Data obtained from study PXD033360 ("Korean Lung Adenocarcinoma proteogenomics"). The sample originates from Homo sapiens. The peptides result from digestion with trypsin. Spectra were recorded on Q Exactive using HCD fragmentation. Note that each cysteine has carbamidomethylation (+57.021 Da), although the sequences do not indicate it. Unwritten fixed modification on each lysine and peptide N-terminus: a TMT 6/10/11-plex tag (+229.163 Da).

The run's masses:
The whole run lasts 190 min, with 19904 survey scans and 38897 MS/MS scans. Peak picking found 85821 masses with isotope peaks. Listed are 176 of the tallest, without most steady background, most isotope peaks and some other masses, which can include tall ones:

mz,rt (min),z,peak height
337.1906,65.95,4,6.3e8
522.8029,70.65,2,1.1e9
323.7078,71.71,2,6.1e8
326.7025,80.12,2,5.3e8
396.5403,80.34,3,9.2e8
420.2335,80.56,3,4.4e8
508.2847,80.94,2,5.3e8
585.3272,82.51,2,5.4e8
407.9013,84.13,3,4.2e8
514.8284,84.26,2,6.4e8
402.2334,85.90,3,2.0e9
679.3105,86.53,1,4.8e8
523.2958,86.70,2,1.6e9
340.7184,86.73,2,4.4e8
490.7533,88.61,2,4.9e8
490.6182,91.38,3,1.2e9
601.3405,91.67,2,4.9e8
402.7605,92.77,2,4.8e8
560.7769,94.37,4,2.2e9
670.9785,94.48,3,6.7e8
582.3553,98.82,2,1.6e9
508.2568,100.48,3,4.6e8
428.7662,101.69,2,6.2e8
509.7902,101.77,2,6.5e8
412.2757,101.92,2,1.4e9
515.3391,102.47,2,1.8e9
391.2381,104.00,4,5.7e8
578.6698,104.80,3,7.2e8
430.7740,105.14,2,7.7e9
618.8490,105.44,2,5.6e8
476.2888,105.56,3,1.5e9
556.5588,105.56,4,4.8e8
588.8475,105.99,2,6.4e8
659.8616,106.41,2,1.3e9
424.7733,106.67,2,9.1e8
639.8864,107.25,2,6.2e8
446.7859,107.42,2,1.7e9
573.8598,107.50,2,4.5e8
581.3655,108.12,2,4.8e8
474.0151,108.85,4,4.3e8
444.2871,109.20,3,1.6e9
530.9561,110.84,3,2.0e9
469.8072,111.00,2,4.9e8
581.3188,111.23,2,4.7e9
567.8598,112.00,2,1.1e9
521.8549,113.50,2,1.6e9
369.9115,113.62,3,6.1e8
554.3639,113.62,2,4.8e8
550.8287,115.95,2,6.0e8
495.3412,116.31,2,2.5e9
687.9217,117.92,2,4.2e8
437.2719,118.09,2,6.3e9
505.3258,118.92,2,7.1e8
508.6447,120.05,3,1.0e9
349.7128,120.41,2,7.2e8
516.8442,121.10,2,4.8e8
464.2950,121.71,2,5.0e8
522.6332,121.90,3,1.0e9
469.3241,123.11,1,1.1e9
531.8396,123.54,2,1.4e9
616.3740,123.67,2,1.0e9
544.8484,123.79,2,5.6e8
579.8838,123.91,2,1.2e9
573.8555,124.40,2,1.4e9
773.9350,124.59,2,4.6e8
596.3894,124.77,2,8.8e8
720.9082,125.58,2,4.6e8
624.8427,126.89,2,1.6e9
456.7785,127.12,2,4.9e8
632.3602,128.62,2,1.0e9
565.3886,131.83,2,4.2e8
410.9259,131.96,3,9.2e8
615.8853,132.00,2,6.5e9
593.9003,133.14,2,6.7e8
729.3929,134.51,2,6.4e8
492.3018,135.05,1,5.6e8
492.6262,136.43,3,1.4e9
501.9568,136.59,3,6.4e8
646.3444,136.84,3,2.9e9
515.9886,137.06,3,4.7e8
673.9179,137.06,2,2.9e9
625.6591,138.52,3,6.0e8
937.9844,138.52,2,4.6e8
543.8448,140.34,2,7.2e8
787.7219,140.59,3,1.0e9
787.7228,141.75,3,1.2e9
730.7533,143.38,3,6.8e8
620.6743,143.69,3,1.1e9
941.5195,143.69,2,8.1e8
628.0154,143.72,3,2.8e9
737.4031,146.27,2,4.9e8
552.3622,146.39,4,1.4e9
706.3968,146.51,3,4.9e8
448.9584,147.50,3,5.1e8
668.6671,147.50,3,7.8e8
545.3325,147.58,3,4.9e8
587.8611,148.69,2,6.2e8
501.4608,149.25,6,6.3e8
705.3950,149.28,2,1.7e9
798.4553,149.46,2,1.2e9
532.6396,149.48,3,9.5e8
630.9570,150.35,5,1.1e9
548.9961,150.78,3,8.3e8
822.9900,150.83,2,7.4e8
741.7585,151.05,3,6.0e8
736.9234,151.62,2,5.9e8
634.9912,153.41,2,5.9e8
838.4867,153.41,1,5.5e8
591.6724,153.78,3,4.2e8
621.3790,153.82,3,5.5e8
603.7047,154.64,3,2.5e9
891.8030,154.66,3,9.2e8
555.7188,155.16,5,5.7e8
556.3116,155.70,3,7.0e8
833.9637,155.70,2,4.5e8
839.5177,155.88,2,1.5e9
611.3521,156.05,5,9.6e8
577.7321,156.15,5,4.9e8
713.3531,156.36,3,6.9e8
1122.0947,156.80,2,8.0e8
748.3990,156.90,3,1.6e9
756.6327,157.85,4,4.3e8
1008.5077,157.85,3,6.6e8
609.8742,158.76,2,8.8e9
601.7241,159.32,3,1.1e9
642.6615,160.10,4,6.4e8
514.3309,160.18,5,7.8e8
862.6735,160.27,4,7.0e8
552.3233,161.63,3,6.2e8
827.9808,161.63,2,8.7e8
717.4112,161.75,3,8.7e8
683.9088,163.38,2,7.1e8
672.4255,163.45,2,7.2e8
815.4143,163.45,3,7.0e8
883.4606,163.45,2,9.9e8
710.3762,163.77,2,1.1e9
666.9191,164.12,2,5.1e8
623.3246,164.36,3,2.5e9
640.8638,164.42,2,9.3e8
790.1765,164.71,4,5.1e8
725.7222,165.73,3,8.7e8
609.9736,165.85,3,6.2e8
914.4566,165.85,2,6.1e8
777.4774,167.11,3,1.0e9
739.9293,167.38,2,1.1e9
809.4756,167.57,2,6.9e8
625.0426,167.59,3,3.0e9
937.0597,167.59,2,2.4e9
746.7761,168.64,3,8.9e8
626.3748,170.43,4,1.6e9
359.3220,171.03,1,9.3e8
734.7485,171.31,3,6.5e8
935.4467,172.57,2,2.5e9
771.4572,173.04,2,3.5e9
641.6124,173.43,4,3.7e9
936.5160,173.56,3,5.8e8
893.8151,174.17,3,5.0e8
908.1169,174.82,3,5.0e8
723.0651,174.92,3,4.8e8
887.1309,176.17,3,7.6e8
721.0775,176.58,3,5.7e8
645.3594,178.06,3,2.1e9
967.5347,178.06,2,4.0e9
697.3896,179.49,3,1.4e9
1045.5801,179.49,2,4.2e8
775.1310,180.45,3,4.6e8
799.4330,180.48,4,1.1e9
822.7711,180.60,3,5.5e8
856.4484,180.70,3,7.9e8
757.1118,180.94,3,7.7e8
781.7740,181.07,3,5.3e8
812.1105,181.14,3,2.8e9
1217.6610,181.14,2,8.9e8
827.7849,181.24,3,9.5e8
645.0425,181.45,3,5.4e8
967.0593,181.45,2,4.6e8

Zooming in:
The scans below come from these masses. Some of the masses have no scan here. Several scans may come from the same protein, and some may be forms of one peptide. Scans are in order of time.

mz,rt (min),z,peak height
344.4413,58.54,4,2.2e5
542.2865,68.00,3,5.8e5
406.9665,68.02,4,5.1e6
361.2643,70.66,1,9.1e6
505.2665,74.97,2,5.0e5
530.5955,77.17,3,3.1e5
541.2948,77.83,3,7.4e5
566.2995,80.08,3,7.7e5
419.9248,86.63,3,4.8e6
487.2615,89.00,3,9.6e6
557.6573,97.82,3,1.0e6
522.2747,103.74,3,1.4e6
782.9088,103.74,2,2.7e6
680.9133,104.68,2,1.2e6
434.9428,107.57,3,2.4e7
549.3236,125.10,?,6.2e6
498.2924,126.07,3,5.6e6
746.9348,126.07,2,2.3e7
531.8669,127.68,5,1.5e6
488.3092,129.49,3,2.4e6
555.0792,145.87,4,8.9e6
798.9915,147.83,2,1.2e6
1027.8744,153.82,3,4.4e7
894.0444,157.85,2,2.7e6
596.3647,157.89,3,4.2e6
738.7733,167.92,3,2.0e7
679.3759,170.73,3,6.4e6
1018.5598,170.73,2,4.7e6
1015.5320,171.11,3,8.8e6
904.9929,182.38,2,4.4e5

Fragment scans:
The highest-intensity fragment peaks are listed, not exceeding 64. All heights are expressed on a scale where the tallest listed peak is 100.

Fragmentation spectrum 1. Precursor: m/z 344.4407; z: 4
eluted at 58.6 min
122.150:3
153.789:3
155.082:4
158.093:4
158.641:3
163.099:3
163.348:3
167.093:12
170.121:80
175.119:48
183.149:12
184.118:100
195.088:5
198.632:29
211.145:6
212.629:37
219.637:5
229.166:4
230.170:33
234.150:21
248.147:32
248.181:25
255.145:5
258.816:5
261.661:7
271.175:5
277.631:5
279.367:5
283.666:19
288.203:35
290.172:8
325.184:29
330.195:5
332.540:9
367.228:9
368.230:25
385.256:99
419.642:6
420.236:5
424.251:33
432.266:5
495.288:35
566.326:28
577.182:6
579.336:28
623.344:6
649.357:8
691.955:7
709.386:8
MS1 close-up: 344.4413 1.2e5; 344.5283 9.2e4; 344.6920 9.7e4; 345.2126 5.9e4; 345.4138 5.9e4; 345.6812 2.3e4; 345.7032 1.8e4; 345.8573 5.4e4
Annotated peaks:
b1^2: 184.118
y3: 385.256
y1: 175.119
b2^2: 212.629
y2: 288.203
b3: 495.288
intact tag: 230.170
b2: 424.251
b3^2: 248.147
b5-H2O^2: 325.184
y5: 579.336
b4: 566.326
y3-NH3: 368.230
b4^2: 283.666
int(PL-CO): 183.149
int(GH-CO): 167.093
b1: 367.228
y5^2: 290.172
b5-H2O: 649.357
y4^2: 261.661
int(PL): 211.145
int(GH): 195.088
y2-NH3: 271.175
y1-NH3: 158.093
Plausible peptides:
#1 HGAATEGHPLR: 99%

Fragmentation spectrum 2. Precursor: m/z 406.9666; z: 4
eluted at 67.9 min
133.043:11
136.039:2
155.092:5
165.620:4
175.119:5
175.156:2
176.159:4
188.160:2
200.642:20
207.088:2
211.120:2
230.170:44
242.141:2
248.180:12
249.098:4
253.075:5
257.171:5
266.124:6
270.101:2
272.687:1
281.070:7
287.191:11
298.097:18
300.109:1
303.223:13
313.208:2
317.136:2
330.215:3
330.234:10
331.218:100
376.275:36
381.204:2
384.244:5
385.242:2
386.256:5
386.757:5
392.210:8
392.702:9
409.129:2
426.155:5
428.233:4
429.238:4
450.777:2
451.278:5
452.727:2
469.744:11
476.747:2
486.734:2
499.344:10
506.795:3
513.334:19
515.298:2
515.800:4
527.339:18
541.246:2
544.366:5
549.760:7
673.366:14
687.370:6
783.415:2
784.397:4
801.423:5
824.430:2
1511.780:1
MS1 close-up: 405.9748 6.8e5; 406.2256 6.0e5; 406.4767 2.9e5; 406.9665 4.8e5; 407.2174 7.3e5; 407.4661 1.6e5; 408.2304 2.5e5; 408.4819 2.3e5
Annotated peaks:
b1: 331.218
intact tag: 230.170
y1: 376.275
y2: 513.334
b3: 527.339
int(CH): 298.097
y3: 673.366
a1: 303.223
y5^2: 469.744
imm C(cam): 133.043
a3: 499.344
y4-NH3^2: 392.702
y6^2: 549.760
b4: 687.370
int(HQ): 266.124
y2^2: 257.171
int(CHQ): 426.155
y4: 801.423
y4-NH3: 784.397
y4-H2O: 783.415
b5: 824.430
int(CH-CO): 270.101
b6^2: 476.747
y6-NH3^2: 541.246
Plausible peptides:
#1 TPVCHQCHK: 99%

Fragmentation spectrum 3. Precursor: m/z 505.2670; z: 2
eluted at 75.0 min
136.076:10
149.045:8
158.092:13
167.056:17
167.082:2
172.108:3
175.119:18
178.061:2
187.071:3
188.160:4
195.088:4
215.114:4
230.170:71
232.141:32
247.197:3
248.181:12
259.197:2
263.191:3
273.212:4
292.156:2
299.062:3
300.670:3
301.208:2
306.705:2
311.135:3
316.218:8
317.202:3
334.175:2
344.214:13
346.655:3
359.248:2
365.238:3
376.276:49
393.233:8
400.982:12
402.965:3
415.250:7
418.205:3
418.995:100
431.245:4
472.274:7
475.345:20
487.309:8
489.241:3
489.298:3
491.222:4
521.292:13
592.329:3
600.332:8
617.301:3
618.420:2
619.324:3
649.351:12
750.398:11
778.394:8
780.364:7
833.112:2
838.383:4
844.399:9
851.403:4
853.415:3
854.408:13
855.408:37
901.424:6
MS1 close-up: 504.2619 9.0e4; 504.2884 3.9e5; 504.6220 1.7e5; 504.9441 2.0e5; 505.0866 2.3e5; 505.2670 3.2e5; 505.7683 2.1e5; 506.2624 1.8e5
Annotated peaks:
intact tag: 230.170
y2: 232.141
y1: 175.119
y1-NH3: 158.092
b2: 521.292
b4: 649.351
a5: 750.398
imm Y: 136.076
b1: 393.233
b5: 778.394
y2-NH3: 215.114
y6: 617.301
y5: 489.241
a1: 365.238
y4: 418.205
b3: 592.329
Plausible peptides:
#1 YQAGEGR: 99%

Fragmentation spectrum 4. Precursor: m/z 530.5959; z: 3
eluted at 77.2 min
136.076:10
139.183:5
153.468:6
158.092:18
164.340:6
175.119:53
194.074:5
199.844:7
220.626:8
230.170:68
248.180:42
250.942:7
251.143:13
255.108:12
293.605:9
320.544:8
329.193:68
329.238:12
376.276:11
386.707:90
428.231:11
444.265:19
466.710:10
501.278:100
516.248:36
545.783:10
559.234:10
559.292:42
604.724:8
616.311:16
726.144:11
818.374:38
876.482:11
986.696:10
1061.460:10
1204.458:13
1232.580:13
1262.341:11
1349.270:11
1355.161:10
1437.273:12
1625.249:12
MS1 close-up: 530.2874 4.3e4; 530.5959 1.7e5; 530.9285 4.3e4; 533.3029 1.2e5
Annotated peaks:
y5: 501.278
y7^2: 386.707
y6^2: 329.193
intact tag: 230.170
y1: 175.119
b3: 559.292
b6: 818.374
y10^2: 516.248
b2: 444.265
y1-NH3: 158.092
b4: 616.311
y5^2: 251.143
b1: 329.238
Plausible peptides:
#1 VDDGSDDRPAGTR: 99%

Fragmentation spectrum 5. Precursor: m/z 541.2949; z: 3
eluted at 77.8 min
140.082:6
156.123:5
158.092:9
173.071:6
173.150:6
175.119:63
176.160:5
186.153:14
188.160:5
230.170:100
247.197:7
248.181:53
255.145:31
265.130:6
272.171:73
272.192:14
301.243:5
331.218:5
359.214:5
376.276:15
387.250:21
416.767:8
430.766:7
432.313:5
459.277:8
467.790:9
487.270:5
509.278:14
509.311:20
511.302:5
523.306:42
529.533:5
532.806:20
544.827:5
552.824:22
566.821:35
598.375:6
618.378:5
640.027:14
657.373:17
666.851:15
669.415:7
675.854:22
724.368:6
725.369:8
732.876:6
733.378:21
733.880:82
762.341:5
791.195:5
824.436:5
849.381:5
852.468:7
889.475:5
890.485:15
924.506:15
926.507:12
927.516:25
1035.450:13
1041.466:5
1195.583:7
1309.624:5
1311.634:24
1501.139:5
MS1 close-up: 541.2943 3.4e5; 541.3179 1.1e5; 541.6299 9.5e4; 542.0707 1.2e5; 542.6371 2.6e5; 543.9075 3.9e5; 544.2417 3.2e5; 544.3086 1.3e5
Annotated peaks:
intact tag: 230.170
y2: 272.171
y1: 175.119
b6^2: 523.306
b7^2: 566.821
y2-NH3: 255.145
b8^2: 675.854
b3^2: 387.250
b8-H2O^2: 666.851
y9: 1035.450
y1-NH3: 158.092
b5^2: 459.277
b4^2: 430.766
y7: 849.381
Plausible peptides:
#1 KGESGQSW(diox)PR: 90%

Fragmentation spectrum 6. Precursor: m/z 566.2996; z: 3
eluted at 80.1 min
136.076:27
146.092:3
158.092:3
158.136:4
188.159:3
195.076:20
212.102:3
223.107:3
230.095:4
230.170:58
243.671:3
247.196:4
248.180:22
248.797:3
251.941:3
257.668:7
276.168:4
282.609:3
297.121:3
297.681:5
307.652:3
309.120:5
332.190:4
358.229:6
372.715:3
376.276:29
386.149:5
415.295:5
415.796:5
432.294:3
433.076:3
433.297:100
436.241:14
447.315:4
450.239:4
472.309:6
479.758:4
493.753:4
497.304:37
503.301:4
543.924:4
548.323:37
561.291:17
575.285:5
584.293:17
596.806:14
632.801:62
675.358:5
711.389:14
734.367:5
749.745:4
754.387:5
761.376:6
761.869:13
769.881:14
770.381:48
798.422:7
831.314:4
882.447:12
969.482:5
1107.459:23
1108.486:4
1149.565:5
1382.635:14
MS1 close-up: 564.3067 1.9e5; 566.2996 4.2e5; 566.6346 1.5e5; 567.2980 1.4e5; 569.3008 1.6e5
Annotated peaks:
y2: 433.297
b8^2: 632.801
intact tag: 230.170
b2-NH3: 497.304
y3: 548.323
y1: 376.276
imm Y: 136.076
y4: 711.389
b5-NH3: 882.447
y5: 798.422
b2^2: 257.668
b1: 358.229
b3-NH3^2: 297.681
b7^2: 575.285
b4-NH3: 754.387
b7: 1149.565
int(PCQ): 386.149
b6-NH3: 969.482
b6^2: 493.753
b5^2: 450.239
Plausible peptides:
#1 QRPCQSYN(deam)GK: 99%

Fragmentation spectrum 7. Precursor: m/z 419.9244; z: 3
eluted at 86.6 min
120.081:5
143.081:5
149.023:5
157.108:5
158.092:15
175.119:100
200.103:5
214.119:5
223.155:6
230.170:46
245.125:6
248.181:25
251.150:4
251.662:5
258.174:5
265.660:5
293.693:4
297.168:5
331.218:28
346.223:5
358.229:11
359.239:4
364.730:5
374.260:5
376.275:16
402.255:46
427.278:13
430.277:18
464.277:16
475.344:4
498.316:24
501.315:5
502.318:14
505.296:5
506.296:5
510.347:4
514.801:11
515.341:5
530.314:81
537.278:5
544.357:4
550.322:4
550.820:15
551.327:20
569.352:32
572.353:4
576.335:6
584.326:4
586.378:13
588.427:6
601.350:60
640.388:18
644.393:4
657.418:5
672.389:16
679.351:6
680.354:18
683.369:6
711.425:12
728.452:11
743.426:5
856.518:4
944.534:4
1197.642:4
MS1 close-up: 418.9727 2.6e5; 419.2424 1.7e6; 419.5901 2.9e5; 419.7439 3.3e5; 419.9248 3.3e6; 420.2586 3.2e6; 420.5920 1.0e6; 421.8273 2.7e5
Annotated peaks:
y1: 175.119
b3: 530.314
b4: 601.350
b2: 402.255
intact tag: 230.170
y5-NH3: 569.352
b1: 331.218
y4-NH3: 498.316
y6-NH3: 640.388
b5: 672.389
y9^2: 464.277
y1-NH3: 158.092
a3: 502.318
y3-NH3: 427.278
y5: 586.378
y7-NH3: 711.425
y7: 728.452
int(AAA): 214.119
int(AA): 143.081
int(AQ): 200.103
a2: 374.260
b6: 743.426
y4^2: 258.174
y6: 657.418
y1-H2O: 157.108
y7^2: 364.730
y4: 515.341
a5: 644.393
b4-NH3: 584.326
y5^2: 293.693
y8: 856.518
Plausible peptides:
#1 TAQAAAALRR: 99%

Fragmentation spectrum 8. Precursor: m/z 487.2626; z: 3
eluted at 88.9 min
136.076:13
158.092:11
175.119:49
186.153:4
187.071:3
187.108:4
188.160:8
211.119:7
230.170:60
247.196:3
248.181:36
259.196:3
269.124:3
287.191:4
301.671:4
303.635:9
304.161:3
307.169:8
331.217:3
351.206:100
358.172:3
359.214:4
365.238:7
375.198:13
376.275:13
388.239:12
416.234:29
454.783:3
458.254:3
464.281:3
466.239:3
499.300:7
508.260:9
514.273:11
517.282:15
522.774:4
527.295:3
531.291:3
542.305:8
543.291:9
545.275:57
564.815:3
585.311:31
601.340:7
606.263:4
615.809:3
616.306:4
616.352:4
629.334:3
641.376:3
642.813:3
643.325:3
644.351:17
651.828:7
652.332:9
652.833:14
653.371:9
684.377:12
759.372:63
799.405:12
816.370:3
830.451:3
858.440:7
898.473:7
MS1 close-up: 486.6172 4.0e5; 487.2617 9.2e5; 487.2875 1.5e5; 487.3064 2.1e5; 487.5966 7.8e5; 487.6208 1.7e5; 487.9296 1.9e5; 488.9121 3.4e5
Annotated peaks:
y6^2: 351.206
b5: 759.372
intact tag: 230.170
b3: 545.275
y1: 175.119
y5-NH3: 585.311
b2: 416.234
b4: 644.351
a3: 517.282
y3: 375.198
y7-NH3: 799.405
y6-NH3: 684.377
a2: 388.239
y4-NH3: 514.273
y1-NH3: 158.092
b8^2: 543.291
b6: 858.440
y8-NH3: 898.473
y5^2: 301.671
a4: 616.352
b1: 287.191
y9^2: 522.774
y8^2: 458.254
y2: 304.161
a6: 830.451
y3-NH3: 358.172
a1: 259.196
Plausible peptides:
#1 GEEVDVARAER: 99%

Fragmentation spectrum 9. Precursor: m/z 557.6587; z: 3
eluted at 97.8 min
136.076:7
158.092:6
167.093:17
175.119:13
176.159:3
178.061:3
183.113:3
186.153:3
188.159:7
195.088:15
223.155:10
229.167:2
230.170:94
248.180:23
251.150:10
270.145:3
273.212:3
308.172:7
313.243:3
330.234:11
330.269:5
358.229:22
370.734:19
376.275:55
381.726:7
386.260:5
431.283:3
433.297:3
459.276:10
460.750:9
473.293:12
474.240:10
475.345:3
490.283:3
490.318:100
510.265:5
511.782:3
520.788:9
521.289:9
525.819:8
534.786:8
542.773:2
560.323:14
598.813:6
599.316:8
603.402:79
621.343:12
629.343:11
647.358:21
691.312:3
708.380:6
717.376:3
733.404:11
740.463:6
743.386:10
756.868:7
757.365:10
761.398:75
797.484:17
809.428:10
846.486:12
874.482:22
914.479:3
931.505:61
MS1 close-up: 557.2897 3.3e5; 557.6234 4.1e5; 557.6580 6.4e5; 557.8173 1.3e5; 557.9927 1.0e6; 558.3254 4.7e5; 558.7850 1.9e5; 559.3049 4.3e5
Annotated peaks:
y2: 490.318
intact tag: 230.170
y3: 603.402
b5: 761.398
b7: 931.505
y1: 376.275
b6: 874.482
b1: 358.229
b4: 647.358
y4^2: 370.734
int(GH-CO): 167.093
y5: 797.484
int(GH): 195.088
b3: 560.323
y2-NH3: 473.293
a6: 846.486
a5: 733.404
b4-H2O: 629.343
a1: 330.234
b2: 459.276
int(HL): 251.150
int(HL-CO): 223.155
b5-H2O: 743.386
b8^2: 534.786
int(LGH): 308.172
y4: 740.463
b7-NH3: 914.479
a2: 431.283
Plausible peptides:
#1 QTTSNLGHLNK: 99%

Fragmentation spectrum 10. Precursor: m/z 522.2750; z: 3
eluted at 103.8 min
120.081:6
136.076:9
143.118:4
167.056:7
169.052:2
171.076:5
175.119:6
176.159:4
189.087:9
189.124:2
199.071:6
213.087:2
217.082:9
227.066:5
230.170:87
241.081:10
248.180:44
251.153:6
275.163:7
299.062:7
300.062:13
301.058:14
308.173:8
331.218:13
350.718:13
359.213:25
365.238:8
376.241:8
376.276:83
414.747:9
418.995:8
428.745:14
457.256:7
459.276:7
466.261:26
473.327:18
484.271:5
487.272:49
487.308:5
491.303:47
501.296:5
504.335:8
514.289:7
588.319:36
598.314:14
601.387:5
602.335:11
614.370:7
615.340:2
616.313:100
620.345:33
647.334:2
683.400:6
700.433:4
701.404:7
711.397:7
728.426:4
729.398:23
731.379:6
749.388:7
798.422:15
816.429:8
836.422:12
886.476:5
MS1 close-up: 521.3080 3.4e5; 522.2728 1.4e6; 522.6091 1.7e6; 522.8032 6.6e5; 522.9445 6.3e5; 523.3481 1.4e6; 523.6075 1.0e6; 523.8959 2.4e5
Annotated peaks:
b3: 616.313
intact tag: 230.170
y1: 376.276
b2: 487.272
y2: 491.303
a3: 588.319
y3: 620.345
b1: 359.213
b4: 729.398
b5-H2O: 798.422
a1: 331.218
y5: 836.422
y3-H2O: 602.335
int(SE-CO): 189.087
int(SE): 217.082
b5: 816.429
y4: 749.388
a4: 701.404
a2: 459.276
int(SE-H2O): 199.071
y4-H2O: 731.379
Plausible peptides:
#1 EQELSEEDK: 99%

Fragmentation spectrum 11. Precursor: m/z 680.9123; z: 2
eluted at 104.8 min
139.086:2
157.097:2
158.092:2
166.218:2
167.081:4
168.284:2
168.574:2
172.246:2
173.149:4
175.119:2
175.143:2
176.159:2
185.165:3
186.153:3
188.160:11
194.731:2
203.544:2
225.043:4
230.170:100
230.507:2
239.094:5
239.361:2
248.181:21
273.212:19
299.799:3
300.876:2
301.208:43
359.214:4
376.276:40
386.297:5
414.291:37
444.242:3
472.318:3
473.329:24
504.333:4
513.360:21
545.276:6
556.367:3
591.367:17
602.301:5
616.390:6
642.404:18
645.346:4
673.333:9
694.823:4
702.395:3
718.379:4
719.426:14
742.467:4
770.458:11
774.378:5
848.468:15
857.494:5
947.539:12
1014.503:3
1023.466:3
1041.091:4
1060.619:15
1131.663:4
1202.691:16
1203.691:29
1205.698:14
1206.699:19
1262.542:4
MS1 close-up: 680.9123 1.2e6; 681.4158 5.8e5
Annotated peaks:
intact tag: 230.170
b1: 301.208
y1: 376.276
b2: 414.291
b3: 513.360
a1: 273.212
b4: 642.404
y3: 591.367
y5: 848.468
y7: 1060.619
y4: 719.426
y6: 947.539
b5: 770.458
a2: 386.297
b6: 857.494
y2: 504.333
a5: 742.467
y4-NH3: 702.395
Plausible peptides:
#1 ALVEQSQK: 99%

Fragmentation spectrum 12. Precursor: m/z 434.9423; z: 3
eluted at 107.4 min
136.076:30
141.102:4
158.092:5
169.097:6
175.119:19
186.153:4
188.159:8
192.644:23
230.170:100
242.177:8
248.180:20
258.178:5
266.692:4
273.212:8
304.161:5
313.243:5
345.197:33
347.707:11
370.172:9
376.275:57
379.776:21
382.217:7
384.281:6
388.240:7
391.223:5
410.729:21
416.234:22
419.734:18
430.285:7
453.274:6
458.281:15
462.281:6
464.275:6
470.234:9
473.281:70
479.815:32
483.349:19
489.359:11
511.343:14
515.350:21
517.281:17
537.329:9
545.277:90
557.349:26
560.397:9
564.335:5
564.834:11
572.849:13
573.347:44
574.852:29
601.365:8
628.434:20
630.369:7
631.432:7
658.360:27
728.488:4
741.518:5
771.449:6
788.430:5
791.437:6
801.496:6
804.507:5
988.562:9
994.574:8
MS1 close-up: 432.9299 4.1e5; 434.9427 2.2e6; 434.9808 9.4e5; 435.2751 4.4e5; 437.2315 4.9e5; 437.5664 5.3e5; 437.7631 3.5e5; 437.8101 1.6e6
Annotated peaks:
intact tag: 230.170
b3: 545.277
y1: 376.275
b1: 345.197
y6^2: 479.815
b4: 658.360
b2: 416.234
y2-NH3: 515.350
y4^2: 379.776
y3-NH3: 628.434
a3: 517.281
a2: 388.240
a4: 630.369
b5: 771.449
b6^2: 464.275
y2-NH3^2: 258.178
y4-NH3: 741.518
y2^2: 266.692
Plausible peptides:
#1 DAEILRK: 99%

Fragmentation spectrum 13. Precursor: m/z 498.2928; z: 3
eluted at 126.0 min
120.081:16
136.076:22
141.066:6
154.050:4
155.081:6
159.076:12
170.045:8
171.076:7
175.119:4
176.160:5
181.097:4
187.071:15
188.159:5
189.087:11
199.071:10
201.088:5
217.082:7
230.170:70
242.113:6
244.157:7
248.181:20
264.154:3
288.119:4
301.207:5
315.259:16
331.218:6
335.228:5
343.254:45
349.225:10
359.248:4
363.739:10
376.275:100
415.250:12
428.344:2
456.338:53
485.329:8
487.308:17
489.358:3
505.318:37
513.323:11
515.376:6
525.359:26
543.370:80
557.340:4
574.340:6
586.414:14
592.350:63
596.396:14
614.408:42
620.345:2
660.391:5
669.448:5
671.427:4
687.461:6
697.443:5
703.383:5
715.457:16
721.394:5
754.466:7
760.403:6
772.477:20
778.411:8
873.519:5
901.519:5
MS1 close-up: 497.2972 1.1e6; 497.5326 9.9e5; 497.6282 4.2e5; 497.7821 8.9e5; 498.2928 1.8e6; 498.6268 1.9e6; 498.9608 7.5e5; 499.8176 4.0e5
Annotated peaks:
y1: 376.275
b3: 543.370
intact tag: 230.170
y3: 592.350
b2: 456.338
b1: 343.254
b4: 614.408
y2: 505.318
b3-H2O: 525.359
b6: 772.477
y2-H2O: 487.308
a1: 315.259
b5: 715.457
int(GE): 187.071
b4-H2O: 596.396
a4: 586.414
int(SA): 159.076
int(ES-CO): 189.087
int(ES-H2O): 199.071
y5: 778.411
y2-H2O^2: 244.157
b6-H2O: 754.466
int(ES): 217.082
y3-H2O: 574.340
a3: 515.376
a5: 687.461
int(SA-H2O): 141.066
y5-H2O: 760.403
y4-H2O: 703.383
y4: 721.394
b7: 901.519
a7: 873.519
b5-H2O: 697.443
int(TGE): 288.119
y1-NH3: 359.248
a2: 428.344
Plausible peptides:
#1 LLSATGESEK: 99%

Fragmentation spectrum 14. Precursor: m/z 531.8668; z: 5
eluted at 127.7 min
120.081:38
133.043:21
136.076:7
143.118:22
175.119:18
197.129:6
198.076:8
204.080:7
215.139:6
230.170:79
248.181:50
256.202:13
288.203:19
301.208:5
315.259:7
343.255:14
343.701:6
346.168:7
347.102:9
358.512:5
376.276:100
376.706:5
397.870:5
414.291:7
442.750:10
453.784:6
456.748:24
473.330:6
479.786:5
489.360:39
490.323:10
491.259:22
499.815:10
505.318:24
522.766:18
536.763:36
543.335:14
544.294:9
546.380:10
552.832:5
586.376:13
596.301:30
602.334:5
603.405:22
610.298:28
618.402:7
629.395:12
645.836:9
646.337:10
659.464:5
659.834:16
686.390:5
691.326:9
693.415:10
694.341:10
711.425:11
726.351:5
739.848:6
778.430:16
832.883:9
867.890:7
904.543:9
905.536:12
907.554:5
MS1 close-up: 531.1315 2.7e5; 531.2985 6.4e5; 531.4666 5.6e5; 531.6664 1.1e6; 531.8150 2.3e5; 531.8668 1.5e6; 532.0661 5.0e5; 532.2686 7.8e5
Annotated peaks:
y1: 376.276
intact tag: 230.170
y2: 489.360
imm F: 120.081
b6^2: 536.763
b7^2: 610.298
b5^2: 456.748
y3: 603.405
imm C(cam): 133.043
b8^2: 659.834
y3-NH3: 586.376
int(CAD): 347.102
y7-H2O^2: 544.294
b11^2: 832.883
imm Y: 136.076
b3^2: 343.701
b9^2: 739.848
b3: 686.390
Plausible peptides:
#1 YRHPECFVCADCNLNLK selected as M+1: 98%

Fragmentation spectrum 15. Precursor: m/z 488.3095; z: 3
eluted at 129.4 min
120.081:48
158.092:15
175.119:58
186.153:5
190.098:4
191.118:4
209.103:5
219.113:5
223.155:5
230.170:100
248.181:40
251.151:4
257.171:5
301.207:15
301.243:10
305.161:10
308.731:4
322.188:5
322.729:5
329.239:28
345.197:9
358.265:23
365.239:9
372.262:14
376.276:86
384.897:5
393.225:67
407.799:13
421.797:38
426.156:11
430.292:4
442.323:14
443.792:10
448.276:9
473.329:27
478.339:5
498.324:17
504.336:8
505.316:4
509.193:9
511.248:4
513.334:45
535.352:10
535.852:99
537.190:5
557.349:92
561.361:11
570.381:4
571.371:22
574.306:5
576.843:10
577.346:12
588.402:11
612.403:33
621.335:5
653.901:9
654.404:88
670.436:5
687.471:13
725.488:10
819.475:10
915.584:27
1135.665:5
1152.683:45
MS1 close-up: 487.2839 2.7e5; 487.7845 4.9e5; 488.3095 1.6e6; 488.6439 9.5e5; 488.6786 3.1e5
Annotated peaks:
intact tag: 230.170
b6^2: 535.852
y3: 393.225
y1: 175.119
imm F: 120.081
b4^2: 421.797
b7^2: 571.371
y1-NH3: 158.092
b3^2: 372.262
y7: 819.475
y2-NH3: 305.161
y5: 621.335
y2: 322.188
b2^2: 322.729
b5^2: 478.339
Plausible peptides:
#1 GKVVIDAFR: 99%

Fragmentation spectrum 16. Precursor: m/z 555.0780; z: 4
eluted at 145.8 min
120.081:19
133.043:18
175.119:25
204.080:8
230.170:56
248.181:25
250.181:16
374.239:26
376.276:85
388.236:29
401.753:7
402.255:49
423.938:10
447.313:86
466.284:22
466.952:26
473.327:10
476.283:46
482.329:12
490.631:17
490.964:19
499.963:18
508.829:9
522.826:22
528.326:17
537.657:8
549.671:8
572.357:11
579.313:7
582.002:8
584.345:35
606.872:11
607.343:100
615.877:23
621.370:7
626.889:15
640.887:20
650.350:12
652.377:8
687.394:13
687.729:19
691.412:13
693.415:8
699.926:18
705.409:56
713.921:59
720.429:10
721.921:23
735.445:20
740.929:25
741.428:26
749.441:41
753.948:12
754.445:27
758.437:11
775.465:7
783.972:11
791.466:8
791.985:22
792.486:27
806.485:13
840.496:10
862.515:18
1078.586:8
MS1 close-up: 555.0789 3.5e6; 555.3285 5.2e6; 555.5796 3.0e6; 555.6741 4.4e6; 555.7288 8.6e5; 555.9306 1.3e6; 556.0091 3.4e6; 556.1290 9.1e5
Annotated peaks:
y3: 607.343
y2: 447.313
y1: 376.276
b10^2: 713.921
intact tag: 230.170
b10-NH3^2: 705.409
b10^3: 476.283
b11^2: 749.441
b8-NH3^2: 584.345
b4^2: 388.236
b11-NH3^2 isotope: 741.428
b11-NH3^2: 740.929
y11^2: 721.921
b9-NH3^2: 640.887
imm F: 120.081
b11^3: 499.963
imm C(cam): 133.043
b2^2: 250.181
b2-NH3: 482.329
b4-NH3: 758.437
y4: 720.429
int(PVRGLE): 652.377
y5: 791.466
b12^3: 537.657
b4: 775.465
Plausible peptides:
#1 LRFEPVRGLEAICAK: 99%

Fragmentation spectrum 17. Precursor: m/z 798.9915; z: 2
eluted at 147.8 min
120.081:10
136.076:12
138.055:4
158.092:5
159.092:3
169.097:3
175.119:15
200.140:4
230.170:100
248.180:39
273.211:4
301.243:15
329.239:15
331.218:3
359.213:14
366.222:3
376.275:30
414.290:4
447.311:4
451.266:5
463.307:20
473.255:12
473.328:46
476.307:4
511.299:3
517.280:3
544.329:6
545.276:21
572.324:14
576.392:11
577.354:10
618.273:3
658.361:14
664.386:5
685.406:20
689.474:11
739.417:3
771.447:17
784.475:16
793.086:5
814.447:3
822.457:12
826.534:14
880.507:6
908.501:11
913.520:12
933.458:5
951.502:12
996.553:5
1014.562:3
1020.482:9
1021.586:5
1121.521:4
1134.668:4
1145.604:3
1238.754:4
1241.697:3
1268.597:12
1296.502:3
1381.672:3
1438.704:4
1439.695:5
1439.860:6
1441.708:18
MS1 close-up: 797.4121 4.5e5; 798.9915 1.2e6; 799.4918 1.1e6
Annotated peaks:
intact tag: 230.170
y1: 376.275
b3: 545.276
y2: 463.307
b5: 771.447
b4: 658.361
b1: 359.213
y5: 826.534
b6: 908.501
y4: 689.474
y3: 576.392
a6: 880.507
b7: 1021.586
int(HLIS): 451.266
y9: 1238.754
b8: 1134.668
a1: 331.218
a3: 517.280
b7^2: 511.299
Plausible peptides:
#1 EGEIIHLISK: 99%

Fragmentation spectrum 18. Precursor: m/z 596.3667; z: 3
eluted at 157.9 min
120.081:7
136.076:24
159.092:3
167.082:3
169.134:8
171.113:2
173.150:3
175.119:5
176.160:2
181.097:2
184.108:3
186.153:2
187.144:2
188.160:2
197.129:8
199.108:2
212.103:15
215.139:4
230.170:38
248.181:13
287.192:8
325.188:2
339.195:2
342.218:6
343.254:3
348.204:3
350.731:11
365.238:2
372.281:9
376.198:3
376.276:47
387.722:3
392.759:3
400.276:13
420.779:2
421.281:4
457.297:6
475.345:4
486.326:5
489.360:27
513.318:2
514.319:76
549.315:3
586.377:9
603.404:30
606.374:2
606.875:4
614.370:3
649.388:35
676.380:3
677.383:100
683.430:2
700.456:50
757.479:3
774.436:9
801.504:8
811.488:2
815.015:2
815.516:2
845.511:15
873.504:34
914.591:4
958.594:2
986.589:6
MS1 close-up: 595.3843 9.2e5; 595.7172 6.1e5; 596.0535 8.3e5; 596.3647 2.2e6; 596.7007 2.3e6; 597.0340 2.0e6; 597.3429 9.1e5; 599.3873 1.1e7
Annotated peaks:
b4: 677.383
b3: 514.319
y4: 700.456
y1: 376.276
intact tag: 230.170
a4: 649.388
b6: 873.504
y3: 603.404
y2: 489.360
imm Y: 136.076
a6: 845.511
int(PN): 212.103
b2: 400.276
y4^2: 350.731
b5: 774.436
y3-NH3: 586.377
a2: 372.281
y5: 801.504
int(PV-CO): 169.134
b1: 287.192
int(PV): 197.129
b7: 986.589
y4-NH3^2: 342.218
a3: 486.326
y6: 914.591
int(LT): 215.139
int(PN-CO): 184.108
int(TP-CO): 171.113
int(PNL): 325.188
y4-NH3: 683.430
a7: 958.594
int(LT-CO): 187.144
int(TP): 199.108
int(TP-H2O): 181.097
Plausible peptides:
#1 GINYPVLTPNLK: 99%

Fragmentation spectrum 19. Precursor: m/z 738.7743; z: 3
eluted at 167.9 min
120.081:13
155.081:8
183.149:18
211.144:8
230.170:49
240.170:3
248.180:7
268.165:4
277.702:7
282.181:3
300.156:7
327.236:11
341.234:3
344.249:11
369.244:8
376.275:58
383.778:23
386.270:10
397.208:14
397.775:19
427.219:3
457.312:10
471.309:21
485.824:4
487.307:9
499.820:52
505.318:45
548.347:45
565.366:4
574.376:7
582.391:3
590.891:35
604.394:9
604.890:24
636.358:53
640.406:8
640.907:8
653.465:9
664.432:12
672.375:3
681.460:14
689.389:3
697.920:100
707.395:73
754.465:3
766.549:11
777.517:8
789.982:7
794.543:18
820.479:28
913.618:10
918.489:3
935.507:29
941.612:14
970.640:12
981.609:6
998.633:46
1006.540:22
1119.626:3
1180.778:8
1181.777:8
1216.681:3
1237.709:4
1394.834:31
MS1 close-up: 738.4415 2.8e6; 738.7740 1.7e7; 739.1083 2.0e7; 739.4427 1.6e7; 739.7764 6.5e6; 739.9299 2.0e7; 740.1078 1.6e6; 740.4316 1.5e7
Annotated peaks:
b11^2: 697.920
y4: 707.395
y1: 376.275
y3: 636.358
b7^2: 499.820
intact tag: 230.170
b7: 998.633
y2: 505.318
b8^2: 548.347
b11: 1394.834
y6: 935.507
y5: 820.479
b9^2: 604.890
y7: 1006.540
b6^2: 471.309
b5^2: 397.775
int(PI-CO): 183.149
b5: 794.543
b6: 941.612
int(PIAD): 397.208
b4: 681.460
imm F: 120.081
b4-NH3: 664.432
a7: 970.640
a5: 766.549
a6: 913.618
b1: 386.270
a4: 653.465
y2-H2O: 487.307
int(GP): 155.081
int(PI): 211.144
b10^2 isotope: 640.907
b10^2: 640.406
b5-NH3: 777.517
int(IAD): 300.156
b13^2: 789.982
b7-NH3: 981.609
b3-NH3: 565.366
int(GPI): 268.165
b12^2: 754.465
int(PIA): 282.181
y8: 1119.626
y9: 1216.681
y4-H2O: 689.389
b3: 582.391
b4^2: 341.234
Plausible peptides:
#1 RPVVLFGPIADIAMEK: 99%

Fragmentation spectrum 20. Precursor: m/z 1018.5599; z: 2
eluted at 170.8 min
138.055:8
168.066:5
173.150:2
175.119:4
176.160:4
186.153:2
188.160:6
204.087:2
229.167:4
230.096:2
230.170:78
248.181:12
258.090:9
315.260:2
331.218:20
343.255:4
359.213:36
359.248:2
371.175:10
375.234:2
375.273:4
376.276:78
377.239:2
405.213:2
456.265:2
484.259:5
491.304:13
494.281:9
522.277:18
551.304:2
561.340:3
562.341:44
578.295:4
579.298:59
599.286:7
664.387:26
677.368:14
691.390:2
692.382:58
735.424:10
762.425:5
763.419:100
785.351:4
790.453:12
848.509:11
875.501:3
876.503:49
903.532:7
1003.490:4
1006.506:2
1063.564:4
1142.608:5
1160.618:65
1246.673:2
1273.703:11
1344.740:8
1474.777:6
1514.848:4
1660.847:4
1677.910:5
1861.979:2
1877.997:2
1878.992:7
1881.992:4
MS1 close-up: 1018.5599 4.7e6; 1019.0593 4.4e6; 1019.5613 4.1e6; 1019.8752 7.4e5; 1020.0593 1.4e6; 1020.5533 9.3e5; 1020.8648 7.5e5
Annotated peaks:
b5: 763.419
intact tag: 230.170
y1: 376.276
y8: 1160.618
b3: 579.298
b4: 692.382
b6: 876.503
y3: 562.341
b1: 359.213
a4: 664.387
a1: 331.218
b2: 522.277
y4: 677.368
y2: 491.304
y5: 790.453
y9: 1273.703
a6: 848.509
int(LPC): 371.175
a5: 735.424
a2: 494.281
int(PC): 258.090
y10: 1344.740
y6: 903.532
int(PCLLD): 599.286
b11: 1474.777
int(LPCL): 484.259
y8-H2O: 1142.608
y13: 1677.910
y7: 1063.564
y12: 1514.848
b13: 1660.847
int(YGIA): 405.213
int(PC-CO): 230.096
a3: 551.304
b9: 1246.673
y1-NH3: 359.248
Plausible peptides:
#1 EYGIALPCLLDADK: 99%

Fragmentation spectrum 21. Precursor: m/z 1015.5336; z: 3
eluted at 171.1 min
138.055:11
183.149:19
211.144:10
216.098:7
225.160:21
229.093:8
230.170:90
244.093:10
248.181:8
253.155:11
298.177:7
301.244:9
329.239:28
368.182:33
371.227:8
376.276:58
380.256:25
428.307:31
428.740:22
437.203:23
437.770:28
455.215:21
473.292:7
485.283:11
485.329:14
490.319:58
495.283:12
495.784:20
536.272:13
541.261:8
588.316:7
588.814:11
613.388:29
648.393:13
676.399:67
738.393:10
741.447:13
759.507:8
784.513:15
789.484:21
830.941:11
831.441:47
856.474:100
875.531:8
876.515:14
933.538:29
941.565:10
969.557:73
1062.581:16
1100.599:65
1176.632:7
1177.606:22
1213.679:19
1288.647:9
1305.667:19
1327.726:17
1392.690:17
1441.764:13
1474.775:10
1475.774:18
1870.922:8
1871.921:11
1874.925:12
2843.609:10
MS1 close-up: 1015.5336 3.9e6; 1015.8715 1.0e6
Annotated peaks:
b6: 856.474
intact tag: 230.170
b7: 969.557
y3: 676.399
b8: 1100.599
y2: 490.319
y1: 376.276
b2: 428.307
b4: 613.388
y6: 933.538
b1: 329.239
y8: 1177.606
y4: 789.484
b9: 1213.679
y9: 1305.667
int(PL-CO): 183.149
b10: 1327.726
y10: 1392.690
y7: 1062.581
b3: 485.329
y5: 876.515
b11: 1441.764
b5: 741.447
int(PL): 211.144
a7: 941.565
int(QD): 244.093
y9-NH3: 1288.647
a1: 301.244
int(PLSQD): 541.261
int(NN): 229.093
int(PLS): 298.177
int(SQ): 216.098
y2-NH3: 473.292
Plausible peptides:
#1 VVGQQDLMINNPLSQDEGSLWNK selected as M+1: 98%

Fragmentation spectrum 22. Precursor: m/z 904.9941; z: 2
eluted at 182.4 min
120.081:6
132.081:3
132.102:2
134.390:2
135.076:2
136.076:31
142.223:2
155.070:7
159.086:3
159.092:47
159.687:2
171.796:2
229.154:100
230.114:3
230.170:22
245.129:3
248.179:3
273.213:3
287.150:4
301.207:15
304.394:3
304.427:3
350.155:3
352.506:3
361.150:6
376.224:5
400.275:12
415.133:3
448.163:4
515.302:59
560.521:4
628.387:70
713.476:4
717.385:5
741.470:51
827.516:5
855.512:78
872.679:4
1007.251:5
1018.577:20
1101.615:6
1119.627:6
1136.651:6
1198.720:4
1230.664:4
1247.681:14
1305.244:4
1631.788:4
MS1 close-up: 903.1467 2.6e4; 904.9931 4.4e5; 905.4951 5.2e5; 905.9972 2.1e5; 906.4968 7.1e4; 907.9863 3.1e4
Annotated peaks:
y2: 229.154
b6: 855.512
b4: 628.387
b3: 515.302
b5: 741.470
imm W: 159.092
imm Y: 136.076
intact tag: 230.170
b7: 1018.577
b1: 301.207
b9: 1247.681
b2: 400.275
b8-H2O: 1101.615
b8: 1119.627
imm F: 120.081
a6: 827.516
y3: 376.224
a5: 713.476
b9-NH3: 1230.664
int(TQ): 230.114
int(FP): 245.129
a1: 273.213
y1: 132.102
Plausible peptides:
#1 AVDLLNYTQWFPI: 99%

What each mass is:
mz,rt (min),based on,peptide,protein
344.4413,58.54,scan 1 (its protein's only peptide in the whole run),HGAATEGHPLR,WDFY4 (rests on one peptide)
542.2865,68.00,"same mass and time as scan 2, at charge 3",TPVCHQCHK,PDLIM7
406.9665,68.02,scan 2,TPVCHQCHK,PDLIM7
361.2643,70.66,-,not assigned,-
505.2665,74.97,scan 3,YQAGEGR,ANXA7
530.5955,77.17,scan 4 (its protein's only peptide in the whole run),VDDGSDDRPAGTR,PDLIM3 (rests on one peptide)
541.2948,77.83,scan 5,KGESGQSW(diox)PR,PTGES3
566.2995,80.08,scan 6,QRPCQSYN(deam)GK,TSPAN8
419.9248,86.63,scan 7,TAQAAAALRR,GALK1
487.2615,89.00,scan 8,GEEVDVARAER,DDAH1
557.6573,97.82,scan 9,QTTSNLGHLNK,PSMD14
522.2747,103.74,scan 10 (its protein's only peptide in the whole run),EQELSEEDK,PSMD2 (rests on one peptide)
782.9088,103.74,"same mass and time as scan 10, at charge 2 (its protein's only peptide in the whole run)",EQELSEEDK,PSMD2 (rests on one peptide)
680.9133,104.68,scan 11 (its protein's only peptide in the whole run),ALVEQSQK,GORAB (rests on one peptide)
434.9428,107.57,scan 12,DAEILRK,ANXA7
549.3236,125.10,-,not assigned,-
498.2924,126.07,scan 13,LLSATGESEK,TSPAN8
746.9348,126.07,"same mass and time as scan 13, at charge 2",LLSATGESEK,TSPAN8
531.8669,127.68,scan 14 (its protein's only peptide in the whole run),YRHPECFVCADCNLNLK selected as M+1,PDLIM3 (rests on one peptide)
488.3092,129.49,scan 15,GKVVIDAFR,PSMD14
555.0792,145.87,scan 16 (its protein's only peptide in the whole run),LRFEPVRGLEAICAK,DHCR24 (rests on one peptide)
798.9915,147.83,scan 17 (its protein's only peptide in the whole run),EGEIIHLISK,CD2AP (rests on one peptide)
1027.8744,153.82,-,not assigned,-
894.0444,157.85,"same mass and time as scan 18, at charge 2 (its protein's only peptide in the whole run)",GINYPVLTPNLK,HMGCL (rests on one peptide)
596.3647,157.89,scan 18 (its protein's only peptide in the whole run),GINYPVLTPNLK,HMGCL (rests on one peptide)
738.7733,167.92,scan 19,RPVVLFGPIADIAMEK,TJP2
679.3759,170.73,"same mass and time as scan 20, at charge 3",EYGIALPCLLDADK,NUB1
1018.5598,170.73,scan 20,EYGIALPCLLDADK,NUB1
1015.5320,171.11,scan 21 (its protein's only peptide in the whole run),VVGQQDLMINNPLSQDEGSLWNK selected as M+1,TBC1D5 (rests on one peptide)
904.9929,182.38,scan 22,AVDLLNYTQWFPI,TJP2

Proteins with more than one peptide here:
- Scans 3 and 12: 2 peptides of Annexin A7 (ANXA7, P20073). These scans cover residues 190-196 and 350-356 of its 488 residues.
- Scans 4 and 14: 2 peptides of PDZ and LIM domain protein 3 (PDLIM3, Q53GG5). These scans cover residues 260-272 and 312-328 of its 364 residues.
- Scans 6 and 13: 2 peptides of Tetraspanin-8 (TSPAN8, P19075). These scans cover residues 127-136 and 178-187 of its 237 residues.
- Scans 9 and 15: 2 peptides of 26S proteasome non-ATPase regulatory subunit 14 (PSMD14, O00487). These scans cover residues 153-161 and 176-186 of its 310 residues.
- Scans 19 and 22: 2 peptides of Tight junction protein 2 (TJP2, Q9UDY2). These scans cover residues 731-746 and 797-809 of its 1190 residues.